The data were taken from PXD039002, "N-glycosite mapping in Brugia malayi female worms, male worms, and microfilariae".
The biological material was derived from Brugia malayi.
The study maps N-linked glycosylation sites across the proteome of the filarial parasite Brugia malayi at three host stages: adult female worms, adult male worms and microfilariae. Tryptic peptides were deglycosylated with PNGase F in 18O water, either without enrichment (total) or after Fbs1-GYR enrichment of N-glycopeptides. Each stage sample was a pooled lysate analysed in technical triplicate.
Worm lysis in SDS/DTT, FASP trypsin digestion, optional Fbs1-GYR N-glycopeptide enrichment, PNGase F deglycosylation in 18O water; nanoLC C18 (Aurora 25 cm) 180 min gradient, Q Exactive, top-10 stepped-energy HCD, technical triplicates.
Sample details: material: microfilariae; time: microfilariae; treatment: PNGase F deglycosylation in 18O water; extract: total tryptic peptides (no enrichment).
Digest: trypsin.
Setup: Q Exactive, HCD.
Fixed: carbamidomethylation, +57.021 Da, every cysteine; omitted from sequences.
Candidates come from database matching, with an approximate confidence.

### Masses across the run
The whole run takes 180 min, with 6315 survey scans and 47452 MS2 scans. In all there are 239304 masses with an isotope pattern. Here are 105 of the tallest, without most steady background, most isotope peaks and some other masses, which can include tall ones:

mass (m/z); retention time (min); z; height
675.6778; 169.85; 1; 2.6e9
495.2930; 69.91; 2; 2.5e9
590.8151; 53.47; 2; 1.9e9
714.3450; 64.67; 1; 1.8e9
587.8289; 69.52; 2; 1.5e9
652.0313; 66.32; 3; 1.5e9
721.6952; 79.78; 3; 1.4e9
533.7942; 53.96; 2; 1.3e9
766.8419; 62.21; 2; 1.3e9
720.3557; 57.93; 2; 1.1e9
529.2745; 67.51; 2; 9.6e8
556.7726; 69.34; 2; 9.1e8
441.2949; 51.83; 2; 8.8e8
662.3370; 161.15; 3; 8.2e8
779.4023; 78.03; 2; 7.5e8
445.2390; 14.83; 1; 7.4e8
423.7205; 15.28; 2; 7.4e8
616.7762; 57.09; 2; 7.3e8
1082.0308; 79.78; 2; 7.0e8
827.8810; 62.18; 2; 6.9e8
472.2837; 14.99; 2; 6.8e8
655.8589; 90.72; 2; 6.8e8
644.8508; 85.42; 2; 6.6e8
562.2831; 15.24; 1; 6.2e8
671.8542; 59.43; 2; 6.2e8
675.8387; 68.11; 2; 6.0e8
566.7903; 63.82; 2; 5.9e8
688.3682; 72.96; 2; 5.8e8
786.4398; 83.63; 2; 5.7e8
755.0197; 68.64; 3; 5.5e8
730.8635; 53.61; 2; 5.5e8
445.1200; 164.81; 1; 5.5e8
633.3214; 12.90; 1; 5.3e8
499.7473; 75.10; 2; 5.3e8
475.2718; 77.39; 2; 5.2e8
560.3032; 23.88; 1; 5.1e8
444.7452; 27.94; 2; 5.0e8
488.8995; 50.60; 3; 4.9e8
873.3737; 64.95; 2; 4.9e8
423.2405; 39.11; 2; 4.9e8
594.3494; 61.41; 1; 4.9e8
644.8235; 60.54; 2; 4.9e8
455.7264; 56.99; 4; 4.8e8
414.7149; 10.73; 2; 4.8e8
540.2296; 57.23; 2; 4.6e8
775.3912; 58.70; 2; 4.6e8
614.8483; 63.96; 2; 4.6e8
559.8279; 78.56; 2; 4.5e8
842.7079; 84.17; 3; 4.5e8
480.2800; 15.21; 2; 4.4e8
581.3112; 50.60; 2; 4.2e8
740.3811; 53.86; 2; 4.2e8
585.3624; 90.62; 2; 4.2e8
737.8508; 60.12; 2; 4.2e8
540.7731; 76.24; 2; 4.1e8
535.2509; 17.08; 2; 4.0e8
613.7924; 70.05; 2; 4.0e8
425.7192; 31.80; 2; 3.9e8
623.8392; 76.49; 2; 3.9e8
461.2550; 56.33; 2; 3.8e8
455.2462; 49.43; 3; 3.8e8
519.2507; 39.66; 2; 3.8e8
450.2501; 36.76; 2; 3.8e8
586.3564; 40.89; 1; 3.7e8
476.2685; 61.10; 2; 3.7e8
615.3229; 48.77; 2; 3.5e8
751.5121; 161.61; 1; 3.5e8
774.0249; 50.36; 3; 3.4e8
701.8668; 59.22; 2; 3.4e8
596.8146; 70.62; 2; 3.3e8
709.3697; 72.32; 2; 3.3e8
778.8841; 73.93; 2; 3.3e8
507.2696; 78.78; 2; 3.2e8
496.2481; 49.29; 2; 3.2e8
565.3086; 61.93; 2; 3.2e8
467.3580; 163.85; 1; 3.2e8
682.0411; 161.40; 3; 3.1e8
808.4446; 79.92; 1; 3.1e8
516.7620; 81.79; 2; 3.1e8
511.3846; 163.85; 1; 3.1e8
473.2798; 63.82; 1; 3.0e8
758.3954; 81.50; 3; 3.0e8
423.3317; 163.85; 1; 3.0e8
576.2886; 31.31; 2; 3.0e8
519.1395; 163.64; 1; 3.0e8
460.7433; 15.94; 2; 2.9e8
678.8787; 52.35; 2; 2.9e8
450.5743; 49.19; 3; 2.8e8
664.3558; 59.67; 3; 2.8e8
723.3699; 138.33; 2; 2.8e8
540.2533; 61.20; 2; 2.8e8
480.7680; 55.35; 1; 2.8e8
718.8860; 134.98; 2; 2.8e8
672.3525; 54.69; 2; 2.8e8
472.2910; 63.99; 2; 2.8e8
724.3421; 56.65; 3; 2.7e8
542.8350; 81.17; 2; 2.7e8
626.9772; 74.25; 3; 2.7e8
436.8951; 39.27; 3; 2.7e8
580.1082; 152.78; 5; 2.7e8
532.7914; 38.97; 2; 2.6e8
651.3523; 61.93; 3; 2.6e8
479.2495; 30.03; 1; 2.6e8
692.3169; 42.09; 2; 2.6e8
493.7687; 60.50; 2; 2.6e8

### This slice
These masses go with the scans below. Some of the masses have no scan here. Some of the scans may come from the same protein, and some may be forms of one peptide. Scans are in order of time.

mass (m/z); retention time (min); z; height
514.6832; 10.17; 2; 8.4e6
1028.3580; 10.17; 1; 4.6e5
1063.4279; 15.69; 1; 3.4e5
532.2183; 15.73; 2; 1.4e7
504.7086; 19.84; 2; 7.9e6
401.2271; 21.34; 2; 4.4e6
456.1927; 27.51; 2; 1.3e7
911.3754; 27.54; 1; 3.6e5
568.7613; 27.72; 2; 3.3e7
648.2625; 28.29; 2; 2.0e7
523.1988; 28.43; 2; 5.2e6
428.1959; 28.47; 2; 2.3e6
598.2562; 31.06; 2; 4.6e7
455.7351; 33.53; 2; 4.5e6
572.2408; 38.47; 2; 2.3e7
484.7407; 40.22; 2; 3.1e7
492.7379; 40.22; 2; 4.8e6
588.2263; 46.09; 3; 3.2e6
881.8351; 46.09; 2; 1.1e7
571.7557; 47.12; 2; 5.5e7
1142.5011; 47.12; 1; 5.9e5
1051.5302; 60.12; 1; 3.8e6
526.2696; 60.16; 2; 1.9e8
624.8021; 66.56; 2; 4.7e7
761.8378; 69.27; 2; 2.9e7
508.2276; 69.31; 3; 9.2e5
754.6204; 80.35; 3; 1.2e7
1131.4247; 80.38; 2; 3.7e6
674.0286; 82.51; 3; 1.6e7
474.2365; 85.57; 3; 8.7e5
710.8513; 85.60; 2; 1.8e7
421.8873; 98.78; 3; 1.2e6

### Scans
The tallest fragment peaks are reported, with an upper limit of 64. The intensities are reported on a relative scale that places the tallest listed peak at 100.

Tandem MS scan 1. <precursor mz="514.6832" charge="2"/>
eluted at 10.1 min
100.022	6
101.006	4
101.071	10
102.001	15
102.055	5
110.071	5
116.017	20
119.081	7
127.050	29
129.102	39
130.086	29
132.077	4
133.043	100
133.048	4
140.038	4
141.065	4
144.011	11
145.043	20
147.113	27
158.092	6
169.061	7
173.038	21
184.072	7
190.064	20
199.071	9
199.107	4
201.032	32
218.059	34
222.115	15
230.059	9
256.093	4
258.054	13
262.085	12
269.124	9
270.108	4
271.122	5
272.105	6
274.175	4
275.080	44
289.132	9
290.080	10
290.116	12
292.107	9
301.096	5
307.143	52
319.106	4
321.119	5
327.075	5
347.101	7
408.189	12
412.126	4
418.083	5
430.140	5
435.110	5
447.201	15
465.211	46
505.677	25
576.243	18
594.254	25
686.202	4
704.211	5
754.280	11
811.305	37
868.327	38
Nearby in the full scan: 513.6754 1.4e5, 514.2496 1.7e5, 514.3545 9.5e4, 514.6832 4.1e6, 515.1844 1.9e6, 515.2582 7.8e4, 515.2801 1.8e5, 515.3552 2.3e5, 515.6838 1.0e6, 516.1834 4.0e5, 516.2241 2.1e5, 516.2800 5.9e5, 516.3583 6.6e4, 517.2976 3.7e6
ID: CGGCEGTCK
Conf.: very strong
Peak labels:
m/z 102.06: immonium E
m/z 129.10: y1-H2O
m/z 130.09: y1-NH3
m/z 133.04: a1
m/z 147.11: y1
m/z 190.06: a2
m/z 218.06: b2
m/z 262.09: int TC
m/z 275.08: b3
m/z 289.13: y2-H2O
m/z 290.08: int CE
m/z 290.12: y2-NH3
m/z 301.10: int GTC-H2O
m/z 307.14: y2
m/z 319.11: int GTC
m/z 347.10: int GCE
m/z 408.19: y3
m/z 435.11: b4
m/z 447.20: y4-H2O
m/z 465.21: y4
m/z 505.68: precursor-H2O++
m/z 576.24: y5-H2O
m/z 594.25: y5
m/z 704.21: b7-H2O
m/z 754.28: y6
m/z 811.31: y7
m/z 868.33: y8

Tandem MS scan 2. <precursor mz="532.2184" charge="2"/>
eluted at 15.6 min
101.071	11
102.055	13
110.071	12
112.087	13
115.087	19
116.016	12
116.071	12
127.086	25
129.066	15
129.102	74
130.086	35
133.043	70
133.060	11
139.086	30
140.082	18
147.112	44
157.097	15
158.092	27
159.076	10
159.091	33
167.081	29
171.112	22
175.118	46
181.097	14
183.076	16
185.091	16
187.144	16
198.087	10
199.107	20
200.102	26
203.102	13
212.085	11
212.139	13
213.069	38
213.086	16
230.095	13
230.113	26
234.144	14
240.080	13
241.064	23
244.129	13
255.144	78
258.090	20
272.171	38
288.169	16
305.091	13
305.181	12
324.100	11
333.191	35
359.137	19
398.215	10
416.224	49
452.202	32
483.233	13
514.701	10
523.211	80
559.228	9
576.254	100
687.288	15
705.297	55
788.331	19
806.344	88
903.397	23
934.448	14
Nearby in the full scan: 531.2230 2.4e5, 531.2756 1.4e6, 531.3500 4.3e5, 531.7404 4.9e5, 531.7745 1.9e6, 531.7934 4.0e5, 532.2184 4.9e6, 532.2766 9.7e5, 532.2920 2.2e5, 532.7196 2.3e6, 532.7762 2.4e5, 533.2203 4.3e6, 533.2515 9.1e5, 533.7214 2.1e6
ID: CPTECGSPR
Conf.: very strong
Peak labels:
m/z 102.06: immonium E
m/z 112.09: immonium R-NH3
m/z 133.04: a1
m/z 157.10: int SP-CO
m/z 158.09: y1-NH3
m/z 167.08: int SP-H2O
m/z 171.11: int PT-CO
m/z 175.12: y1
m/z 181.10: int PT-H2O
m/z 185.09: int SP
m/z 199.11: int PT
m/z 200.10: y4-NH3++
m/z 230.10: a2
m/z 240.08: b2-H2O
m/z 255.14: y2-NH3
m/z 258.09: b2
m/z 272.17: y2
m/z 305.09: int CGS
m/z 359.14: b3
m/z 398.22: y4-H2O
m/z 416.22: y4
m/z 452.20: y8++
m/z 523.21: precursor-H2O++
m/z 559.23: y5-NH3
m/z 576.25: y5
m/z 687.29: y6-H2O
m/z 705.30: y6
m/z 788.33: y7-H2O
m/z 806.34: y7
m/z 903.40: y8

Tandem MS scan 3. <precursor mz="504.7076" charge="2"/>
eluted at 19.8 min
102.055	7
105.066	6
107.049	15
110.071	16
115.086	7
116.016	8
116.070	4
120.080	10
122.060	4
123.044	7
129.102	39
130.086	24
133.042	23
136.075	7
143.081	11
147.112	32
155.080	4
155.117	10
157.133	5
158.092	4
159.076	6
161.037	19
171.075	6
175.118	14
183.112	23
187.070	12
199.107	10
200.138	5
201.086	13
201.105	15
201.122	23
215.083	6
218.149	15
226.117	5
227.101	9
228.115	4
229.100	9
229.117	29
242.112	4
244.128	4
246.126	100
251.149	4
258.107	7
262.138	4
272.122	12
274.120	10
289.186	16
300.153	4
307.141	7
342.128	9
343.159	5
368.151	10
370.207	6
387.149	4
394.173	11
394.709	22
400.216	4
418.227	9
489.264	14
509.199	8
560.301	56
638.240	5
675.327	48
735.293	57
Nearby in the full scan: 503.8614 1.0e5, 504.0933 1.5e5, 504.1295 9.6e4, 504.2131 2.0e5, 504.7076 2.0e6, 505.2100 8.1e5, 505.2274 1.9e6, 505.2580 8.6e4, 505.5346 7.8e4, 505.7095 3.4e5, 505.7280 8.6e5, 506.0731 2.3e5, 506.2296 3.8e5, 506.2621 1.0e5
ID: CIPEDSCK
Conf.: very strong
Peak labels:
m/z 102.06: immonium E
m/z 129.10: y1-H2O
m/z 130.09: y1-NH3
m/z 133.04: a1
m/z 147.11: y1
m/z 246.13: a2
m/z 274.12: b2
m/z 307.14: y2
m/z 342.13: int PED
m/z 368.15: y6++
m/z 394.17: y3
m/z 509.20: y4
m/z 638.24: y5
m/z 735.29: y6

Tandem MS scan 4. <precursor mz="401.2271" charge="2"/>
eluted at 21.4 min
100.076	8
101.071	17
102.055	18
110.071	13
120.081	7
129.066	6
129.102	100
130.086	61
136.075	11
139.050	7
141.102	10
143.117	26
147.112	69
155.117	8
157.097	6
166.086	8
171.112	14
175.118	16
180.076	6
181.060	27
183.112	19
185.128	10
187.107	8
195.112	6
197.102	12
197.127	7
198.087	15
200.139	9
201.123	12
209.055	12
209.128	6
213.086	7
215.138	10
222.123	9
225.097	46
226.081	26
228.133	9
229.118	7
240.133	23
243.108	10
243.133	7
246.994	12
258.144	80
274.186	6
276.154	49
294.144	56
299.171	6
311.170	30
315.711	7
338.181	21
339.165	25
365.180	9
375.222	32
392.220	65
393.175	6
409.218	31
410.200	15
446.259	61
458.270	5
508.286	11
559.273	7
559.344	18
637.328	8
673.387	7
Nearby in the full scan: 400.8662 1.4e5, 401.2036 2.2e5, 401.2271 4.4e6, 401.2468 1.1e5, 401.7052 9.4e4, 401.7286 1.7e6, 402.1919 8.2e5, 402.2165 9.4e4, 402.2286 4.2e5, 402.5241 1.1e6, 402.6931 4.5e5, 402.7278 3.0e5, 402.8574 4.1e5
ID: QNIAVEK
Conf.: very strong
Peak labels:
m/z 101.07: a1
m/z 102.06: immonium E
m/z 129.10: y1-H2O
m/z 130.09: y1-NH3
m/z 143.12: int AV-CO
m/z 147.11: y1
m/z 171.11: int AV
m/z 185.13: int IA
m/z 200.14: int NI-CO
m/z 201.12: int VE-CO
m/z 225.10: b2-H2O
m/z 226.08: b2-NH3
m/z 228.13: int NI
m/z 229.12: int VE
m/z 243.11: b2
m/z 258.14: y2-H2O
m/z 276.15: y2
m/z 299.17: int NIA
m/z 338.18: b3-H2O
m/z 339.17: b3-NH3
m/z 375.22: y3
m/z 392.22: precursor-H2O++
m/z 409.22: b4-H2O
m/z 410.20: b4-NH3
m/z 446.26: y4
m/z 508.29: b5-H2O
m/z 559.34: y5
m/z 637.33: b6-H2O
m/z 673.39: y6

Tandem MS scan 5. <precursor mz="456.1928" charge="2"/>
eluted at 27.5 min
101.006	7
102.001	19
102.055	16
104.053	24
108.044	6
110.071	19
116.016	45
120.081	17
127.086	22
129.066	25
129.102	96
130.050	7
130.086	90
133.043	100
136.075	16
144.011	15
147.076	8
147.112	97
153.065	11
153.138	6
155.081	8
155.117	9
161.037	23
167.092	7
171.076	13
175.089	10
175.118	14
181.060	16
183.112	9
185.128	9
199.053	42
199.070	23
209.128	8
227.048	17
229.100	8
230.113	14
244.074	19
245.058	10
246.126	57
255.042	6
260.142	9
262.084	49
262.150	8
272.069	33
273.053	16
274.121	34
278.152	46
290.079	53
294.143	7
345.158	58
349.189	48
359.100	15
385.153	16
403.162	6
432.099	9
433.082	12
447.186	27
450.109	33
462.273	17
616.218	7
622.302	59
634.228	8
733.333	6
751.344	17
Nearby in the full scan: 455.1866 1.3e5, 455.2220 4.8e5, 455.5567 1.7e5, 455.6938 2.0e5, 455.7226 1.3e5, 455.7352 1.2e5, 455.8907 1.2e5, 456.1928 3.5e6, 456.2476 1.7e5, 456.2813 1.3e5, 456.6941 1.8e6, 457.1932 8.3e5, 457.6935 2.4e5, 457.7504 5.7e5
ID: CECLAMK
Conf.: very strong
Peak labels:
m/z 102.06: immonium E
m/z 104.05: immonium M
m/z 129.10: y1-H2O
m/z 130.09: y1-NH3
m/z 133.04: a1
m/z 147.11: y1
m/z 185.13: int LA
m/z 246.13: int CL-CO
m/z 260.14: y2-H2O
m/z 262.08: a2
m/z 272.07: b2-H2O
m/z 274.12: int CL
m/z 278.15: y2
m/z 290.08: b2
m/z 345.16: int CLA
m/z 349.19: y3
m/z 385.15: int ECL-H2O
m/z 403.16: int ECL
m/z 432.10: b3-H2O
m/z 447.19: precursor-H2O++
m/z 450.11: b3
m/z 462.27: y4
m/z 616.22: b5-H2O
m/z 622.30: y5
m/z 634.23: b5
m/z 733.33: y6-H2O
m/z 751.34: y6

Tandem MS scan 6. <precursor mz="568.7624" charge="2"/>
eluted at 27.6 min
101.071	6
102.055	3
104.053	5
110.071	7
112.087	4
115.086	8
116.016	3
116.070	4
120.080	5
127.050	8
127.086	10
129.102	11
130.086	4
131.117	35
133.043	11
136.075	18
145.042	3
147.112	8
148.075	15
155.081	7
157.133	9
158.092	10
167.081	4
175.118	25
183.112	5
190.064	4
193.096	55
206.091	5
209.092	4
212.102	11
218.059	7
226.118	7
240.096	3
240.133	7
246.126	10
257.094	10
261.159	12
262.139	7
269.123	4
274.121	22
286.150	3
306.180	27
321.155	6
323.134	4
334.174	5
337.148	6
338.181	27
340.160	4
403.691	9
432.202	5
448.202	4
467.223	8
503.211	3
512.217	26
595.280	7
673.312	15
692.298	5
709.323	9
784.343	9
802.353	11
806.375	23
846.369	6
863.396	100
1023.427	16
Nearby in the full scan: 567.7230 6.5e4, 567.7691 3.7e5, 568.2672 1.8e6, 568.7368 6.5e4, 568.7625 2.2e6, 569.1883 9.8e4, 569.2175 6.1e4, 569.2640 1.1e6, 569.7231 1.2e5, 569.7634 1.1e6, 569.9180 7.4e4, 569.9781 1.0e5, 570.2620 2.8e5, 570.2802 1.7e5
ID: ICGPNQEYR
Conf.: very strong
Peak labels:
m/z 101.07: immonium Q
m/z 102.06: immonium E
m/z 112.09: immonium R-NH3
m/z 127.09: int GP-CO
m/z 133.04: immonium C(cam)
m/z 136.08: immonium Y
m/z 155.08: int GP
m/z 158.09: y1-NH3
m/z 175.12: y1
m/z 190.06: int CG-CO
m/z 212.10: int PN
m/z 218.06: int CG
m/z 246.13: a2
m/z 269.12: int GPN
m/z 274.12: b2
m/z 321.16: y2-NH3
m/z 338.18: y2
m/z 340.16: int PNQ
m/z 403.69: y6++
m/z 432.20: y7++
m/z 467.22: y3
m/z 503.21: y8-H2O++
m/z 512.22: y8++
m/z 595.28: y4
m/z 692.30: y5-NH3
m/z 709.32: y5
m/z 806.38: y6
m/z 846.37: y7-NH3
m/z 863.40: y7
m/z 1023.43: y8

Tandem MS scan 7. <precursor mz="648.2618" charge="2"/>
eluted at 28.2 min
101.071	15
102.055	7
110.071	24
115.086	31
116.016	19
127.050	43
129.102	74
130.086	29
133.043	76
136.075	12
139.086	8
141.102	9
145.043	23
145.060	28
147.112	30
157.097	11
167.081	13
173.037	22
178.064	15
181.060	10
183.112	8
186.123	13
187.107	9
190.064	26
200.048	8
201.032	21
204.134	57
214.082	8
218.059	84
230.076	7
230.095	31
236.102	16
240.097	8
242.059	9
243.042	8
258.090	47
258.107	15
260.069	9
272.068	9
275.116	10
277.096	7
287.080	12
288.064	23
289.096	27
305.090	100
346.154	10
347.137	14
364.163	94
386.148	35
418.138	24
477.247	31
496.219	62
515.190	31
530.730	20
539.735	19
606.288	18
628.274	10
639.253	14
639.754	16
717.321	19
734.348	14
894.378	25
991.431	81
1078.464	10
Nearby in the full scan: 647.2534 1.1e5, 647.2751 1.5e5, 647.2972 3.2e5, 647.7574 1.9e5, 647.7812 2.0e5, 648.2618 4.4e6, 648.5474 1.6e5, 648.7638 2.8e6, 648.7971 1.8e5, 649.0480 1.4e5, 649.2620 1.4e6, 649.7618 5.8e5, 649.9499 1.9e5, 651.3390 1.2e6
ID: CGSPCQEICGK
Conf.: very strong
Peak labels:
m/z 101.07: immonium Q
m/z 102.06: immonium E
m/z 127.05: int GS-H2O
m/z 129.10: y1-H2O
m/z 130.09: y1-NH3
m/z 133.04: a1
m/z 145.06: int GS
m/z 147.11: y1
m/z 186.12: y2-H2O
m/z 187.11: y2-NH3
m/z 190.06: a2
m/z 200.05: b2-H2O
m/z 204.13: y2
m/z 218.06: b2
m/z 230.10: int PC-CO
m/z 240.10: int QE-H2O
m/z 258.09: int PC
m/z 258.11: int QE
m/z 277.10: a3
m/z 287.08: b3-H2O
m/z 289.10: int CQ
m/z 305.09: b3
m/z 346.15: y3-H2O
m/z 347.14: y3-NH3
m/z 364.16: y3
m/z 386.15: int PCQ
m/z 418.14: int CQE
m/z 477.25: y4
m/z 496.22: y8++
m/z 515.19: int PCQE
m/z 530.73: y9-H2O++
m/z 539.74: y9++
m/z 606.29: y5
m/z 628.27: int PCQEI
m/z 639.25: precursor-H2O++
m/z 639.75: precursor-NH3++
m/z 717.32: y6-NH3
m/z 734.35: y6
m/z 894.38: y7
m/z 991.43: y8
m/z 1078.46: y9

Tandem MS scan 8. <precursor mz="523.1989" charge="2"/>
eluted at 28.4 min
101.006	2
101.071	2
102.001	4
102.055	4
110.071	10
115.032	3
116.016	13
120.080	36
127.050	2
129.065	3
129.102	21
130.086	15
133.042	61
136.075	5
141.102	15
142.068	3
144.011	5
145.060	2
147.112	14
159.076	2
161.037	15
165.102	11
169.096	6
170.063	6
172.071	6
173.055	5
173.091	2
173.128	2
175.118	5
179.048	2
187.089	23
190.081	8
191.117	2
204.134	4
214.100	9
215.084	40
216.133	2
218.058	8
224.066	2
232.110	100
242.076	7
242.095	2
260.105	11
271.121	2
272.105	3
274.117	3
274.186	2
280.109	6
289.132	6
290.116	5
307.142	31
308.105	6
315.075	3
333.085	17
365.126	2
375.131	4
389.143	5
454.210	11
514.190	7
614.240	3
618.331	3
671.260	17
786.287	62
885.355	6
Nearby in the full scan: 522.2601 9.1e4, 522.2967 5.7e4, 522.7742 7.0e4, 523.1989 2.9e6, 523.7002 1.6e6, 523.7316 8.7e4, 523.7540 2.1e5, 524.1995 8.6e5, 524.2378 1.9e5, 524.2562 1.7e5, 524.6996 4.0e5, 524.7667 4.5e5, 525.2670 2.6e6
ID: CVDGCFCK
Conf.: very strong
Peak labels:
m/z 120.08: immonium F
m/z 129.10: y1-H2O
m/z 130.09: y1-NH3
m/z 133.04: a1
m/z 145.06: int DG-CO
m/z 147.11: y1
m/z 173.06: int DG
m/z 218.06: int GC
m/z 232.11: a2
m/z 242.10: b2-H2O
m/z 260.11: b2
m/z 280.11: int CF-CO
m/z 289.13: y2-H2O
m/z 290.12: y2-NH3
m/z 307.14: y2
m/z 308.11: int CF
m/z 333.09: int DGC
m/z 365.13: int GCF
m/z 375.13: b3
m/z 454.21: y3
m/z 514.19: precursor-H2O++
m/z 614.24: y4
m/z 671.26: y5
m/z 786.29: y6
m/z 885.36: y7

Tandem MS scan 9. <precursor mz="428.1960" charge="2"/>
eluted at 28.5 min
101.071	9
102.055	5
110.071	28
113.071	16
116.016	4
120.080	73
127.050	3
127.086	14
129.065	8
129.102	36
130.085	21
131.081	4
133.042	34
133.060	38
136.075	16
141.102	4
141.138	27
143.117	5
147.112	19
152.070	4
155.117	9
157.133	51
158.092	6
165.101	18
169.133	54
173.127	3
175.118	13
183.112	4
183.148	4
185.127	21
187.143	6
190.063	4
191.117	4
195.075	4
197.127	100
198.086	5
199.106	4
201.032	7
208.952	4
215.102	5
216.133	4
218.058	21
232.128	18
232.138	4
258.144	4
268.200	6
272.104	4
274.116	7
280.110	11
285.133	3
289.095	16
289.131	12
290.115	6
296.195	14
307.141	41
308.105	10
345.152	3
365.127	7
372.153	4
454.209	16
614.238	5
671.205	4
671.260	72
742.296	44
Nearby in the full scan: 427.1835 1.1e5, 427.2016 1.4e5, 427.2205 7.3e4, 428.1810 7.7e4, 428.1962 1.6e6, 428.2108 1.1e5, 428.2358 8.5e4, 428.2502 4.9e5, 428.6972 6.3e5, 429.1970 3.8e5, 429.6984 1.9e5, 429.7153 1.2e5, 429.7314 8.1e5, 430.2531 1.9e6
ID: LAGCFCK
Conf.: very strong
Peak labels:
m/z 120.08: immonium F
m/z 129.10: y1-H2O
m/z 130.09: y1-NH3
m/z 133.04: immonium C(cam)
m/z 147.11: y1
m/z 157.13: a2
m/z 185.13: b2
m/z 289.10: int AGC
m/z 289.13: y2-H2O
m/z 290.12: y2-NH3
m/z 307.14: y2
m/z 365.13: int GCF
m/z 454.21: y3
m/z 614.24: y4
m/z 671.26: y5
m/z 742.30: y6

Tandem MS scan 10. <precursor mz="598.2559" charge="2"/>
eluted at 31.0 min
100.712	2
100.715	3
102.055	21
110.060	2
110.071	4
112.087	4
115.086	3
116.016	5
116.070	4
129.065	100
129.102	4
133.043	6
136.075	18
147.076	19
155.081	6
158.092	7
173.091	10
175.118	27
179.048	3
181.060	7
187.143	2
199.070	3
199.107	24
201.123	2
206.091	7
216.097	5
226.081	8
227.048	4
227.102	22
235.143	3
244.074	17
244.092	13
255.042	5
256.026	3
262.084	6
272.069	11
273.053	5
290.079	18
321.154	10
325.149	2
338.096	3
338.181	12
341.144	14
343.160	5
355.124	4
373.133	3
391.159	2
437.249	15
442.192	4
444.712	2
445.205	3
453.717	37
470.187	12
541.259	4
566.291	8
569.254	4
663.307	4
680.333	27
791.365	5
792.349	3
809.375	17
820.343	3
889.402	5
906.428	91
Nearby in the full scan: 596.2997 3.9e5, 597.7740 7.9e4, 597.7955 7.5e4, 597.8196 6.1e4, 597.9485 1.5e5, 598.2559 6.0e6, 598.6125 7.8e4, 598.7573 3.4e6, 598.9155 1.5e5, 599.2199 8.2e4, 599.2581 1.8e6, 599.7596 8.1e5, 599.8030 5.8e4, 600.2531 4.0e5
ID: ECPENEVYR
Conf.: very strong
Peak labels:
m/z 102.06: a1
m/z 112.09: immonium R-NH3
m/z 133.04: immonium C(cam)
m/z 136.08: immonium Y
m/z 158.09: y1-NH3
m/z 175.12: y1
m/z 199.11: int PE-CO
m/z 216.10: int EN-CO
m/z 226.08: int EN-H2O
m/z 227.10: int PE
m/z 244.09: int EN
m/z 262.08: a2
m/z 272.07: b2-H2O
m/z 290.08: b2
m/z 321.15: y2-NH3
m/z 325.15: int NEV-H2O
m/z 338.18: y2
m/z 341.14: int PEN
m/z 343.16: int NEV
m/z 355.12: int ENE-H2O
m/z 373.13: int ENE
m/z 437.25: y3
m/z 444.71: y7-H2O++
m/z 445.21: y7-NH3++
m/z 453.72: y7++
m/z 470.19: int PENE
m/z 566.29: y4
m/z 569.25: int PENEV
m/z 663.31: y5-NH3
m/z 680.33: y5
m/z 791.37: y6-H2O
m/z 792.35: y6-NH3
m/z 809.38: y6
m/z 889.40: y7-NH3
m/z 906.43: y7

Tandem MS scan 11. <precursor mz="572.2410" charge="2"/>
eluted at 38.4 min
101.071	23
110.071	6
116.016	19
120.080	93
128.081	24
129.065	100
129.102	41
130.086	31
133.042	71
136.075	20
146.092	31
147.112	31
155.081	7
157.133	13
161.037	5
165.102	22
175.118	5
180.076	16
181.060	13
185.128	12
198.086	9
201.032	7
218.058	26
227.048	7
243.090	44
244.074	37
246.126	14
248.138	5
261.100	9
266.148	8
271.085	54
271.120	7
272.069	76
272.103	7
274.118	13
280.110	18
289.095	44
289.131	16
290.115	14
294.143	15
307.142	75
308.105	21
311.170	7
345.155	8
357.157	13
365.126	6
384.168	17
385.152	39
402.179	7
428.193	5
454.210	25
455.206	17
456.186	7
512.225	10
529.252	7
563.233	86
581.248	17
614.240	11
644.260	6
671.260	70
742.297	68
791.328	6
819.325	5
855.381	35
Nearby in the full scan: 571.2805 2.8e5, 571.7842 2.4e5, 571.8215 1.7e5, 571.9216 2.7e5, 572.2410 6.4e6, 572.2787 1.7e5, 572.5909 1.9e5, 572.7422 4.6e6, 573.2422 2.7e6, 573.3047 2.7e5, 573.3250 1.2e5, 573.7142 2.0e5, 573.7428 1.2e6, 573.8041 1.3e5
Compared with scan 9, this peptide measures about 288.09 Da heavier. Shared peaks include scan 9's y1, y2, y3, y4, y5 and y6.
ID: QCLAGCFCK
Conf.: very strong
Peak labels:
m/z 101.07: a1
m/z 120.08: immonium F
m/z 129.07: int AG
m/z 129.10: y1-H2O
m/z 130.09: y1-NH3
m/z 133.04: immonium C(cam)
m/z 147.11: y1
m/z 157.13: int LA-CO
m/z 185.13: int LA
m/z 218.06: int GC
m/z 261.10: a2
m/z 271.09: b2-H2O
m/z 272.07: b2-NH3
m/z 280.11: int CF-CO
m/z 289.10: b2
m/z 289.13: y2-H2O
m/z 290.12: y2-NH3
m/z 307.14: y2
m/z 308.11: int CF
m/z 345.16: int CLA
m/z 365.13: int GCF
m/z 384.17: b3-H2O
m/z 385.15: b3-NH3
m/z 402.18: b3
m/z 428.19: y7++
m/z 454.21: y3
m/z 455.21: b4-H2O
m/z 456.19: b4-NH3
m/z 512.23: b5-H2O
m/z 563.23: precursor-H2O++
m/z 614.24: y4
m/z 671.26: y5
m/z 742.30: y6
m/z 819.33: b7-H2O
m/z 855.38: y7

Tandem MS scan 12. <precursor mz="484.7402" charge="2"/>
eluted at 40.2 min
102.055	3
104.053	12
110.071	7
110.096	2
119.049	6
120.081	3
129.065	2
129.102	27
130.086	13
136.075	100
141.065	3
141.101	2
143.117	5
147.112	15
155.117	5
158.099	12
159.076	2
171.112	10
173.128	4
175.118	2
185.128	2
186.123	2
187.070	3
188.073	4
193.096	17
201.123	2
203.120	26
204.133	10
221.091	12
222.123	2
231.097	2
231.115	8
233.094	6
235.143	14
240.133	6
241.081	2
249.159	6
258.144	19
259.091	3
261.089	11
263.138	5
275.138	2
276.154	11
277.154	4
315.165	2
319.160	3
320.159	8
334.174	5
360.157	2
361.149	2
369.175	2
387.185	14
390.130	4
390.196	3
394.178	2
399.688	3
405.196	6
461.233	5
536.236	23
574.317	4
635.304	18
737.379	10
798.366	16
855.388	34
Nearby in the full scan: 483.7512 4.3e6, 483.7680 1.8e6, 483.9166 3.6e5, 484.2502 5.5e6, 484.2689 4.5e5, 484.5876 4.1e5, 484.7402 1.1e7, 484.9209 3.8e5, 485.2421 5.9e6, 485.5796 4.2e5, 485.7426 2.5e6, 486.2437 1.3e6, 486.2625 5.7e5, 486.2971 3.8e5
ID: LGYVMEEK
Conf.: very strong
Peak labels:
m/z 102.06: immonium E
m/z 104.05: immonium M
m/z 129.10: y1-H2O
m/z 130.09: y1-NH3
m/z 136.08: immonium Y
m/z 143.12: a2
m/z 147.11: y1
m/z 171.11: b2
m/z 193.10: int GY-CO
m/z 203.12: int VM-CO
m/z 221.09: int GY
m/z 231.10: int EE-CO
m/z 231.12: int VM
m/z 233.09: int ME-CO
m/z 235.14: int YV-CO
m/z 241.08: int EE-H2O
m/z 258.14: y2-H2O
m/z 259.09: int EE
m/z 261.09: int ME
m/z 263.14: int YV
m/z 276.15: y2
m/z 320.16: int GYV
m/z 334.17: b3
m/z 360.16: int VME
m/z 387.19: y3-H2O
m/z 390.13: int MEE
m/z 394.18: int YVM
m/z 399.69: y6++
m/z 405.20: y3
m/z 536.24: y4
m/z 635.30: y5
m/z 798.37: y6
m/z 855.39: y7

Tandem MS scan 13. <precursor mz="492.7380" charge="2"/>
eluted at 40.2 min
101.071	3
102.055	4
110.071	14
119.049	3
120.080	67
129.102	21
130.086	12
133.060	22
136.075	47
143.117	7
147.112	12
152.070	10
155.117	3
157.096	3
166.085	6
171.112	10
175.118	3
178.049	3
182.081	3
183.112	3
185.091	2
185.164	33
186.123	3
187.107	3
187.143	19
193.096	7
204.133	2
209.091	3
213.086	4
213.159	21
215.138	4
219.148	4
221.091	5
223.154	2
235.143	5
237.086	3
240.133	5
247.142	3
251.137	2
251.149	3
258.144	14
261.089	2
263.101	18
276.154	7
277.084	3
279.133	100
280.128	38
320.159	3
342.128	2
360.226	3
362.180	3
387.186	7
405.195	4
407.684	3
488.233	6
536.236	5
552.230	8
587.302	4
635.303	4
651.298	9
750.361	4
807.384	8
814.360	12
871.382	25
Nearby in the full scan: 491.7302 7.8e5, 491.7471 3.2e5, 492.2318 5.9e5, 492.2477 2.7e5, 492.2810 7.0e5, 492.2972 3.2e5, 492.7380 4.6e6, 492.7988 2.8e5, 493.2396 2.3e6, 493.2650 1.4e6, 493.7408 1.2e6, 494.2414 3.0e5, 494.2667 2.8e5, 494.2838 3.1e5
Against scan 12, the neutral mass is about 16.00 Da heavier. The peaks in common include scan 12's b2, y1, y2 and y3. Shifted by that mass, divided by the ion's charge: that scan's y4 to 552.23, y5 to 651.30, y6 to 814.36, y6++ to 407.68, y7 to 871.38.
ID: LGYVM[Oxidation]EEK
Conf.: very strong
Peak labels:
m/z 102.06: immonium E
m/z 129.10: y1-H2O
m/z 130.09: y1-NH3
m/z 136.08: immonium Y
m/z 143.12: a2
m/z 147.11: y1
m/z 171.11: b2
m/z 258.14: y2-H2O
m/z 276.15: y2
m/z 320.16: int GYV
m/z 387.19: y3-H2O
m/z 405.20: y3
m/z 407.68: y6++
m/z 488.23: y4-CH4SO
m/z 552.23: y4
m/z 587.30: y5-CH4SO
m/z 651.30: y5
m/z 750.36: y6-CH4SO
m/z 807.38: y7-CH4SO
m/z 814.36: y6
m/z 871.38: y7

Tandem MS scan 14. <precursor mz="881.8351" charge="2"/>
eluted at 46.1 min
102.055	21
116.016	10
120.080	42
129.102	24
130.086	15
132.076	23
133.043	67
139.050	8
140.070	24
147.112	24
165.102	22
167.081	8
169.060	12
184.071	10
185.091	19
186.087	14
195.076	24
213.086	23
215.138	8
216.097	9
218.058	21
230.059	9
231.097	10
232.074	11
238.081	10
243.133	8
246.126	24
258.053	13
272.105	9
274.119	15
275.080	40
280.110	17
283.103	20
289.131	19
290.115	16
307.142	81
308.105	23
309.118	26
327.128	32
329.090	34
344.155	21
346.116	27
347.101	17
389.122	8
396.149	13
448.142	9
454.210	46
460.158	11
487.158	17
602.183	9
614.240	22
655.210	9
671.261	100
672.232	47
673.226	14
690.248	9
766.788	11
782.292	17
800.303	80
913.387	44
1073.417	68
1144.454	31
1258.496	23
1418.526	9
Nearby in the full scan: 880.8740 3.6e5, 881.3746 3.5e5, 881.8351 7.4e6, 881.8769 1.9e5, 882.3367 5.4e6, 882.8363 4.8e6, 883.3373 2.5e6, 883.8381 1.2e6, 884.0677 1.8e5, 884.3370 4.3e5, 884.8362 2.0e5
ID: ETNCNACIEGCFCK
Conf.: very strong
Peak labels:
m/z 102.06: a1
m/z 120.08: immonium F
m/z 129.10: y1-H2O
m/z 130.09: y1-NH3
m/z 133.04: immonium C(cam)
m/z 147.11: y1
m/z 186.09: int NA
m/z 213.09: b2-H2O
m/z 215.14: int IE-CO
m/z 216.10: int TN
m/z 218.06: int GC
m/z 231.10: b2
m/z 232.07: int AC
m/z 243.13: int IE
m/z 246.13: int CI-CO
m/z 274.12: int CI
m/z 275.08: int NC
m/z 280.11: int CF-CO
m/z 289.13: y2-H2O
m/z 290.12: y2-NH3
m/z 307.14: y2
m/z 308.11: int CF
m/z 327.13: b3-H2O
m/z 329.09: int EGC-H2O
m/z 346.12: int CNA
m/z 347.10: int EGC
m/z 389.12: int NCN
m/z 454.21: y3
m/z 460.16: int NCNA
m/z 487.16: b4-H2O
m/z 602.18: b5-NH3
m/z 614.24: y4
m/z 671.26: y5
m/z 672.23: b6-H2O
m/z 673.23: b6-NH3
m/z 690.25: b6
m/z 766.79: y12++
m/z 782.29: y6-H2O
m/z 800.30: y6
m/z 913.39: y7
m/z 1073.42: y8
m/z 1144.45: y9
m/z 1258.50: y10
m/z 1418.53: y11

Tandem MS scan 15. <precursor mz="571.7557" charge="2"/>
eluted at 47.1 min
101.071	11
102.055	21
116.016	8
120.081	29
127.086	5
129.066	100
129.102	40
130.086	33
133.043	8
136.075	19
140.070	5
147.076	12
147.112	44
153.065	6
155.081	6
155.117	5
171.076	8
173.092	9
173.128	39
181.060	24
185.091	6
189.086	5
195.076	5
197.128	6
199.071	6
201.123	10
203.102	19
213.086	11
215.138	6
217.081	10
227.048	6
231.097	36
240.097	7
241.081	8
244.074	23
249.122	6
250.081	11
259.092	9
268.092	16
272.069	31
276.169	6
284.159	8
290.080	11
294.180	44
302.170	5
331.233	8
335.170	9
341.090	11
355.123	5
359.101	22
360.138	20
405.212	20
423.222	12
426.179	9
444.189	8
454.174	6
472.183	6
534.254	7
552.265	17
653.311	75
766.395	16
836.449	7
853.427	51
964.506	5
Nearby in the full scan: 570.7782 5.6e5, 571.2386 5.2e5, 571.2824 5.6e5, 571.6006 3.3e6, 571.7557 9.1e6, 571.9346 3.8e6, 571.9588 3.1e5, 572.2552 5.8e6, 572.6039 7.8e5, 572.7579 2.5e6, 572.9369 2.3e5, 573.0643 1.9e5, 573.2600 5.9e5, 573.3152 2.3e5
ID: ECSITEEFK
Conf.: very strong
Peak labels:
m/z 102.06: a1
m/z 120.08: immonium F
m/z 129.10: y1-H2O
m/z 130.09: y1-NH3
m/z 133.04: immonium C(cam)
m/z 147.11: y1
m/z 173.13: int SI-CO
m/z 197.13: int IT-H2O
m/z 201.12: int SI
m/z 203.10: int TE-CO
m/z 213.09: int TE-H2O
m/z 215.14: int IT
m/z 231.10: int TE
m/z 241.08: int EE-H2O
m/z 259.09: int EE
m/z 272.07: b2-H2O
m/z 276.17: y2-H2O
m/z 284.16: int SIT-H2O
m/z 290.08: b2
m/z 294.18: y2
m/z 302.17: int SIT
m/z 359.10: b3-H2O
m/z 360.14: int TEE
m/z 405.21: y3-H2O
m/z 423.22: y3
m/z 472.18: b4-H2O
m/z 534.25: y4-H2O
m/z 552.27: y4
m/z 653.31: y5
m/z 766.40: y6
m/z 853.43: y7

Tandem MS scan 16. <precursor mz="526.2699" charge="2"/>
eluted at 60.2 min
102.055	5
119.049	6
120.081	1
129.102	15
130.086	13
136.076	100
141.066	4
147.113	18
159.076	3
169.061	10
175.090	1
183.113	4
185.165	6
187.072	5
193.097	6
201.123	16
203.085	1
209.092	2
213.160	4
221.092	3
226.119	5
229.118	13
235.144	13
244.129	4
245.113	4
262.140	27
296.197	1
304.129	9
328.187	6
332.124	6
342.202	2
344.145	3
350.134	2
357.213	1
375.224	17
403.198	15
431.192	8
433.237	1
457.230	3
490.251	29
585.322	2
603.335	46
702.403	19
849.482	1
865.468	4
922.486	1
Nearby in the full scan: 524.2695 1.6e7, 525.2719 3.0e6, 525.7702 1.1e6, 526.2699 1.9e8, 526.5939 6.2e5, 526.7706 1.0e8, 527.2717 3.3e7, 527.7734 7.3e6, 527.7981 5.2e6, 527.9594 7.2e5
ID: EGYVLDLDK
Conf.: very strong
Peak labels:
m/z 102.06: a1
m/z 129.10: y1-H2O
m/z 130.09: y1-NH3
m/z 136.08: immonium Y
m/z 147.11: y1
m/z 159.08: a2
m/z 169.06: b2-H2O
m/z 185.17: int VL-CO
m/z 187.07: b2
m/z 193.10: int GY-CO
m/z 201.12: int LD-CO
m/z 213.16: int VL
m/z 221.09: int GY
m/z 229.12: int LD
m/z 244.13: y2-H2O
m/z 245.11: y2-NH3
m/z 262.14: y2
m/z 328.19: int VLD
m/z 332.12: b3-H2O
m/z 342.20: int LDL
m/z 344.15: int DLD
m/z 350.13: b3
m/z 357.21: y3-H2O
m/z 375.22: y3
m/z 431.19: b4-H2O
m/z 433.24: y7++
m/z 457.23: int LDLD
m/z 490.25: y4
m/z 585.32: y5-H2O
m/z 603.34: y5
m/z 702.40: y6
m/z 865.47: y7
m/z 922.49: y8

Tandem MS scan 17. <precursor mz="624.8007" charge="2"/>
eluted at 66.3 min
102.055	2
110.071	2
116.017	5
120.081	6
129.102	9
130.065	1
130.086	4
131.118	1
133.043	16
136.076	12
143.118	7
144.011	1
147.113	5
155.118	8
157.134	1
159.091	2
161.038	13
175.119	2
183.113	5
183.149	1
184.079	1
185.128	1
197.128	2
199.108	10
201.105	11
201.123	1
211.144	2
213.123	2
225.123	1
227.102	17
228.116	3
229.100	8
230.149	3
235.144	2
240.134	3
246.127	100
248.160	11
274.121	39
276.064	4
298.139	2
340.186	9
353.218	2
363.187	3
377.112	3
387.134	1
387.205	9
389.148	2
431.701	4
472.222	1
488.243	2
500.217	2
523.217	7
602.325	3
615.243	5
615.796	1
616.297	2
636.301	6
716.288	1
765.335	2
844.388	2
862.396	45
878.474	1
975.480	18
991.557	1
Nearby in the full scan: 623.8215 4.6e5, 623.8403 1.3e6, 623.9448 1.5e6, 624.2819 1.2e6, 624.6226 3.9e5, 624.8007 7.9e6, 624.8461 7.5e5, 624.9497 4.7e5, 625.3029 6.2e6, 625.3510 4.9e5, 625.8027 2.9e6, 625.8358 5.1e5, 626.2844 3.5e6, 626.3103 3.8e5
ID: CILPELCDTK
Conf.: very strong
Peak labels:
m/z 102.06: immonium E
m/z 129.10: y1-H2O
m/z 130.09: y1-NH3
m/z 133.04: a1
m/z 147.11: y1
m/z 183.15: int LP-CO
m/z 199.11: int PE-CO
m/z 211.14: int LP
m/z 227.10: int PE
m/z 230.15: y2-H2O
m/z 246.13: a2
m/z 248.16: y2
m/z 274.12: b2
m/z 276.06: int CD
m/z 340.19: int LPE
m/z 363.19: y3
m/z 377.11: int CDT
m/z 387.21: b3
m/z 389.15: int LCD
m/z 431.70: y7++
m/z 488.24: y8++
m/z 500.22: int PELC
m/z 523.22: y4
m/z 615.24: int PELCD
m/z 615.80: precursor-H2O++
m/z 616.30: precursor-H2O++ M+1
m/z 636.30: y5
m/z 716.29: int PELCDT
m/z 844.39: y7-H2O
m/z 862.40: y7
m/z 975.48: y8

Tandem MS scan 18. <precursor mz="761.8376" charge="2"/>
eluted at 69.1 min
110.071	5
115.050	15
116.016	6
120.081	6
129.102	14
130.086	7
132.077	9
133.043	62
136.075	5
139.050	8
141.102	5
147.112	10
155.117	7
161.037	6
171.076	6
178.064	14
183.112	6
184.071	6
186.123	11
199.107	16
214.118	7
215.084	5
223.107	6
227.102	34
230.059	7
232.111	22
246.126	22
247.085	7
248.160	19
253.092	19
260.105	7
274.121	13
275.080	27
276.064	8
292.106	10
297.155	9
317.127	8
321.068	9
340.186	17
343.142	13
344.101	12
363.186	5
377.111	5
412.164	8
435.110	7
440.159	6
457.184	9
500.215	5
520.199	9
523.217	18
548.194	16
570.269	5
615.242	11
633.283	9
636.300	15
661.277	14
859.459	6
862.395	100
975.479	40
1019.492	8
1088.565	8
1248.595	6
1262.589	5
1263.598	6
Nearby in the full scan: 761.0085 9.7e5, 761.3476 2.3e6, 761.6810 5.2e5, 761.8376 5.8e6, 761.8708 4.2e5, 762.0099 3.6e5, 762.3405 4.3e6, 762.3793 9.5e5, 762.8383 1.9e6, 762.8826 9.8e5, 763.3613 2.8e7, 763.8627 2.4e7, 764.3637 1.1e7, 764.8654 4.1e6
Against scan 17, this peptide measures about 274.07 Da heavier. Shared peaks include scan 17's y1, y2, y3, y4, y5, y7 and y8. Moved by the same mass: scan 17's b2 to 548.19 (b5 here), b3 to 661.28 (b6 here).
ID: GGCCILPELCDTK
Conf.: very strong
Peak labels:
m/z 115.05: b2
m/z 129.10: y1-H2O
m/z 130.09: y1-NH3
m/z 133.04: immonium C(cam)
m/z 147.11: y1
m/z 247.09: a3
m/z 248.16: y2
m/z 275.08: b3
m/z 340.19: int LPE
m/z 363.19: y3
m/z 377.11: int CDT
m/z 435.11: b4
m/z 500.22: int PELC
m/z 520.20: a5
m/z 523.22: y4
m/z 548.19: b5
m/z 615.24: int PELCD
m/z 633.28: a6
m/z 636.30: y5
m/z 661.28: b6
m/z 862.40: y7
m/z 975.48: y8
m/z 1088.57: y9
m/z 1248.60: y10

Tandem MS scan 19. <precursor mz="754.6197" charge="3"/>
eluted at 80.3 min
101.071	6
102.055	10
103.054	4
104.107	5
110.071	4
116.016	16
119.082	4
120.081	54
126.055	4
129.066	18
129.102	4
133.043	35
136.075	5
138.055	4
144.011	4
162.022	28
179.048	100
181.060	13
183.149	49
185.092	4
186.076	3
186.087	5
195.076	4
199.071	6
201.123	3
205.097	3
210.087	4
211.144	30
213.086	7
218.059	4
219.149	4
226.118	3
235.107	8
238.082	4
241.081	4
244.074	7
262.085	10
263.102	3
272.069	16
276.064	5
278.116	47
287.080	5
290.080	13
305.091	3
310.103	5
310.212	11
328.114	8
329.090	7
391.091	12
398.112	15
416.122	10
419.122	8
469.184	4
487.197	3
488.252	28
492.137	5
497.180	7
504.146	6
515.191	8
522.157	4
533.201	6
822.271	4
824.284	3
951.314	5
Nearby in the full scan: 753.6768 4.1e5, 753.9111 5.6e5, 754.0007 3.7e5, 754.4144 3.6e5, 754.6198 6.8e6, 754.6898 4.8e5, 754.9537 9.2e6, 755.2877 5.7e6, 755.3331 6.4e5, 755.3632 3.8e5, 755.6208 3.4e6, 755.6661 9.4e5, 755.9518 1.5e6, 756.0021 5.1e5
ID: ECGSVCEETCDDFGQPIVC
Conf.: strong
Peak labels:
m/z 101.07: immonium Q
m/z 102.06: a1
m/z 120.08: immonium F
m/z 133.04: immonium C(cam)
m/z 179.05: y1
m/z 183.15: int PI-CO
m/z 186.09: int GQ
m/z 205.10: int FG
m/z 211.14: int PI
m/z 218.06: int CG
m/z 226.12: int QP
m/z 235.11: int DF-CO
m/z 262.09: a2
m/z 263.10: int DF
m/z 272.07: b2-H2O
m/z 276.06: int CD
m/z 278.12: y2
m/z 287.08: int CGS-H2O
m/z 290.08: b2
m/z 305.09: int CGS
m/z 310.21: int PIV
m/z 329.09: b3-H2O
m/z 391.09: int CDD
m/z 416.12: b4-H2O
m/z 419.12: int CEE
m/z 488.25: y4
m/z 492.14: int TCDD
m/z 515.19: b5-H2O
m/z 533.20: b5
m/z 822.27: b7
m/z 951.31: b8

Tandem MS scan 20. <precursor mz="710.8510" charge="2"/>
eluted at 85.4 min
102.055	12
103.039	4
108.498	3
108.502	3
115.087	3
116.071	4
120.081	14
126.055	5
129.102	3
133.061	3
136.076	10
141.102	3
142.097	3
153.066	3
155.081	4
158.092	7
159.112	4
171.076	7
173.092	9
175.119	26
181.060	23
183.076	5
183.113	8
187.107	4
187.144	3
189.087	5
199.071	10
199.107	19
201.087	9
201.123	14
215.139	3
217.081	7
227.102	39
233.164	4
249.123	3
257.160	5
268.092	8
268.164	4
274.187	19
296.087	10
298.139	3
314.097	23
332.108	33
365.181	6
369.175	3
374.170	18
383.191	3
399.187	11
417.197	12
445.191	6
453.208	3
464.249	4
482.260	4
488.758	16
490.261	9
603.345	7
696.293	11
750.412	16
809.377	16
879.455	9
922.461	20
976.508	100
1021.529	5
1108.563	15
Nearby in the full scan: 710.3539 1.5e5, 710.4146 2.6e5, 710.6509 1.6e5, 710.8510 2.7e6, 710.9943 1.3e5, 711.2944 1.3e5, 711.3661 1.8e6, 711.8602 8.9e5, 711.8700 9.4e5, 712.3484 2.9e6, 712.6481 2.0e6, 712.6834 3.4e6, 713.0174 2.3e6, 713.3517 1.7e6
ID: ESDIPEFISEVR
Conf.: very strong
Peak labels:
m/z 102.06: a1
m/z 120.08: immonium F
m/z 158.09: y1-NH3
m/z 175.12: y1
m/z 183.11: int IS-H2O
m/z 189.09: a2
m/z 199.07: b2-H2O
m/z 199.11: int PE-CO
m/z 201.12: int IS
m/z 217.08: b2
m/z 227.10: int PE
m/z 257.16: y2-NH3
m/z 274.19: y2
m/z 314.10: b3-H2O
m/z 332.11: b3
m/z 374.17: int PEF
m/z 417.20: a4
m/z 445.19: b4
m/z 488.76: y8++
m/z 490.26: y4
m/z 603.35: y5
m/z 750.41: y6
m/z 879.46: y7
m/z 976.51: y8

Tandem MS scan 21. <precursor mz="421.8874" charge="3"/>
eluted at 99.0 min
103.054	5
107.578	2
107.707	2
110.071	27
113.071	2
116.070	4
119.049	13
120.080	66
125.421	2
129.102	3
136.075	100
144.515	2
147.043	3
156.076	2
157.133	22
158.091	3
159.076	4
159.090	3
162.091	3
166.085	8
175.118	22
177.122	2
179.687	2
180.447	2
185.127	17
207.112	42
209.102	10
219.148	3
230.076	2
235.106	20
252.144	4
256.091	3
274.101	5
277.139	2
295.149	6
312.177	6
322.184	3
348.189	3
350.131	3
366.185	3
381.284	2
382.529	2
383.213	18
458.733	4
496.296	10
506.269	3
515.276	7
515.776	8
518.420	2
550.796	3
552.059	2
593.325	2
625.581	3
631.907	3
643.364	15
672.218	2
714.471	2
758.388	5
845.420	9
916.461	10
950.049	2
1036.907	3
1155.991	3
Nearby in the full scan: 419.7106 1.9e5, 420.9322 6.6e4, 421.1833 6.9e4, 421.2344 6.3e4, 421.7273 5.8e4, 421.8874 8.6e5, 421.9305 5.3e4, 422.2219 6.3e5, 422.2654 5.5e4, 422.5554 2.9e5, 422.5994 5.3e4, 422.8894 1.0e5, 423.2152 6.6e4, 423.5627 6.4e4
ID: YALASDFLAHR
Conf.: very strong
Peak labels:
m/z 110.07: immonium H
m/z 120.08: immonium F
m/z 136.08: immonium Y
m/z 157.13: int AL-CO
m/z 158.09: y1-NH3
m/z 159.08: int AS
m/z 175.12: y1
m/z 185.13: int AL
m/z 207.11: a2
m/z 209.10: int AH
m/z 235.11: b2
m/z 256.09: int ASD-H2O
m/z 274.10: int ASD
m/z 295.15: y2-NH3
m/z 312.18: y2
m/z 322.18: y5++
m/z 348.19: b3
m/z 350.13: int SDF
m/z 366.19: y3-NH3
m/z 383.21: y3
m/z 458.73: y8++
m/z 496.30: y4
m/z 506.27: y9-H2O++
m/z 515.28: y9++
m/z 515.78: y9++ M+1
m/z 550.80: y10++
m/z 643.36: y5
m/z 758.39: y6
m/z 845.42: y7
m/z 916.46: y8

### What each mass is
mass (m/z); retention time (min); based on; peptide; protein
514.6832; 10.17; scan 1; CGGCEGTCK; Trypsin inhibitor, putative (A0A4E9F9C1)
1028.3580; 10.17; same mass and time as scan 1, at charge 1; CGGCEGTCK; Trypsin inhibitor, putative (A0A4E9F9C1)
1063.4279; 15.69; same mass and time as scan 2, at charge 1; CPTECGSPR; Trypsin inhibitor, putative (A0A4E9F9C1)
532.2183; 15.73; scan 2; CPTECGSPR; Trypsin inhibitor, putative (A0A4E9F9C1)
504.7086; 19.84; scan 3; CIPEDSCK; Trypsin inhibitor, putative (A0A4E9F9C1)
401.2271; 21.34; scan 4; QNIAVEK; Trypsin inhibitor, putative (A0A4E9F9C1)
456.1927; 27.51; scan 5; CECLAMK; Trypsin inhibitor, putative (A0A4E9F9C1)
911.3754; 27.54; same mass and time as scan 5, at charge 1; CECLAMK; Trypsin inhibitor, putative (A0A4E9F9C1)
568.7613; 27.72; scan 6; ICGPNQEYR; Trypsin inhibitor, putative (A0A4E9F9C1)
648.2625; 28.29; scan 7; CGSPCQEICGK; Trypsin inhibitor, putative (A0A4E9F9C1)
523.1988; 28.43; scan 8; CVDGCFCK; Trypsin inhibitor, putative (A0A4E9F9C1)
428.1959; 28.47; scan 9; LAGCFCK; Trypsin inhibitor, putative (A0A4E9F9C1)
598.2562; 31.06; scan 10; ECPENEVYR; Trypsin inhibitor, putative (A0A4E9F9C1)
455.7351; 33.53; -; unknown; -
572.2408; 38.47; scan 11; QCLAGCFCK; Trypsin inhibitor, putative (A0A4E9F9C1)
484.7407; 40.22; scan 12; LGYVMEEK; Trypsin inhibitor, putative (A0A4E9F9C1)
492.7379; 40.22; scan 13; LGYVM[Oxidation]EEK; Trypsin inhibitor, putative (A0A4E9F9C1)
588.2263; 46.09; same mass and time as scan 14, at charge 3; ETNCNACIEGCFCK; Trypsin inhibitor, putative (A0A4E9F9C1)
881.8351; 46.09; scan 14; ETNCNACIEGCFCK; Trypsin inhibitor, putative (A0A4E9F9C1)
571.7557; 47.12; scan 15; ECSITEEFK; Trypsin inhibitor, putative (A0A4E9F9C1)
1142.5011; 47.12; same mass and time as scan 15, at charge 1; ECSITEEFK; Trypsin inhibitor, putative (A0A4E9F9C1)
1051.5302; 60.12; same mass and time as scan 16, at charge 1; EGYVLDLDK; Trypsin inhibitor, putative (A0A4E9F9C1)
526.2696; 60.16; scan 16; EGYVLDLDK; Trypsin inhibitor, putative (A0A4E9F9C1)
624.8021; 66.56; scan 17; CILPELCDTK; Trypsin inhibitor, putative (A0A4E9F9C1)
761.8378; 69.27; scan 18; GGCCILPELCDTK; Trypsin inhibitor, putative (A0A4E9F9C1)
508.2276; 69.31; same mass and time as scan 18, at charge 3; GGCCILPELCDTK; Trypsin inhibitor, putative (A0A4E9F9C1)
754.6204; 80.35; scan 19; ECGSVCEETCDDFGQPIVC; Trypsin inhibitor, putative (A0A4E9F9C1)
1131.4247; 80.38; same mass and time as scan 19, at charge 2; ECGSVCEETCDDFGQPIVC; Trypsin inhibitor, putative (A0A4E9F9C1)
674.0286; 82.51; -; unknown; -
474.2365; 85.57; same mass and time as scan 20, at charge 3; ESDIPEFISEVR; Trypsin inhibitor, putative (A0A4E9F9C1)
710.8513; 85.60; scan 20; ESDIPEFISEVR; Trypsin inhibitor, putative (A0A4E9F9C1)
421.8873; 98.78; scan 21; YALASDFLAHR; Trypsin inhibitor, putative (A0A4E9F9C1)

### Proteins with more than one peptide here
- Scans 1, 2, 3, 4, 5, 6, 7, 8, 9, 10, 11, 12, 13, 14, 15, 16, 17, 18, 19, 20 and 21: 20 peptides of Trypsin inhibitor, putative (Bm4303, A0A4E9F9C1). These scans cover residues 39-45, 99-126, 129-137, 146-158, 163-171, 192-216, 220-228, 230-240, 243-264, 291-299, 305-320, 378-388 and 424-435 of its 477 residues.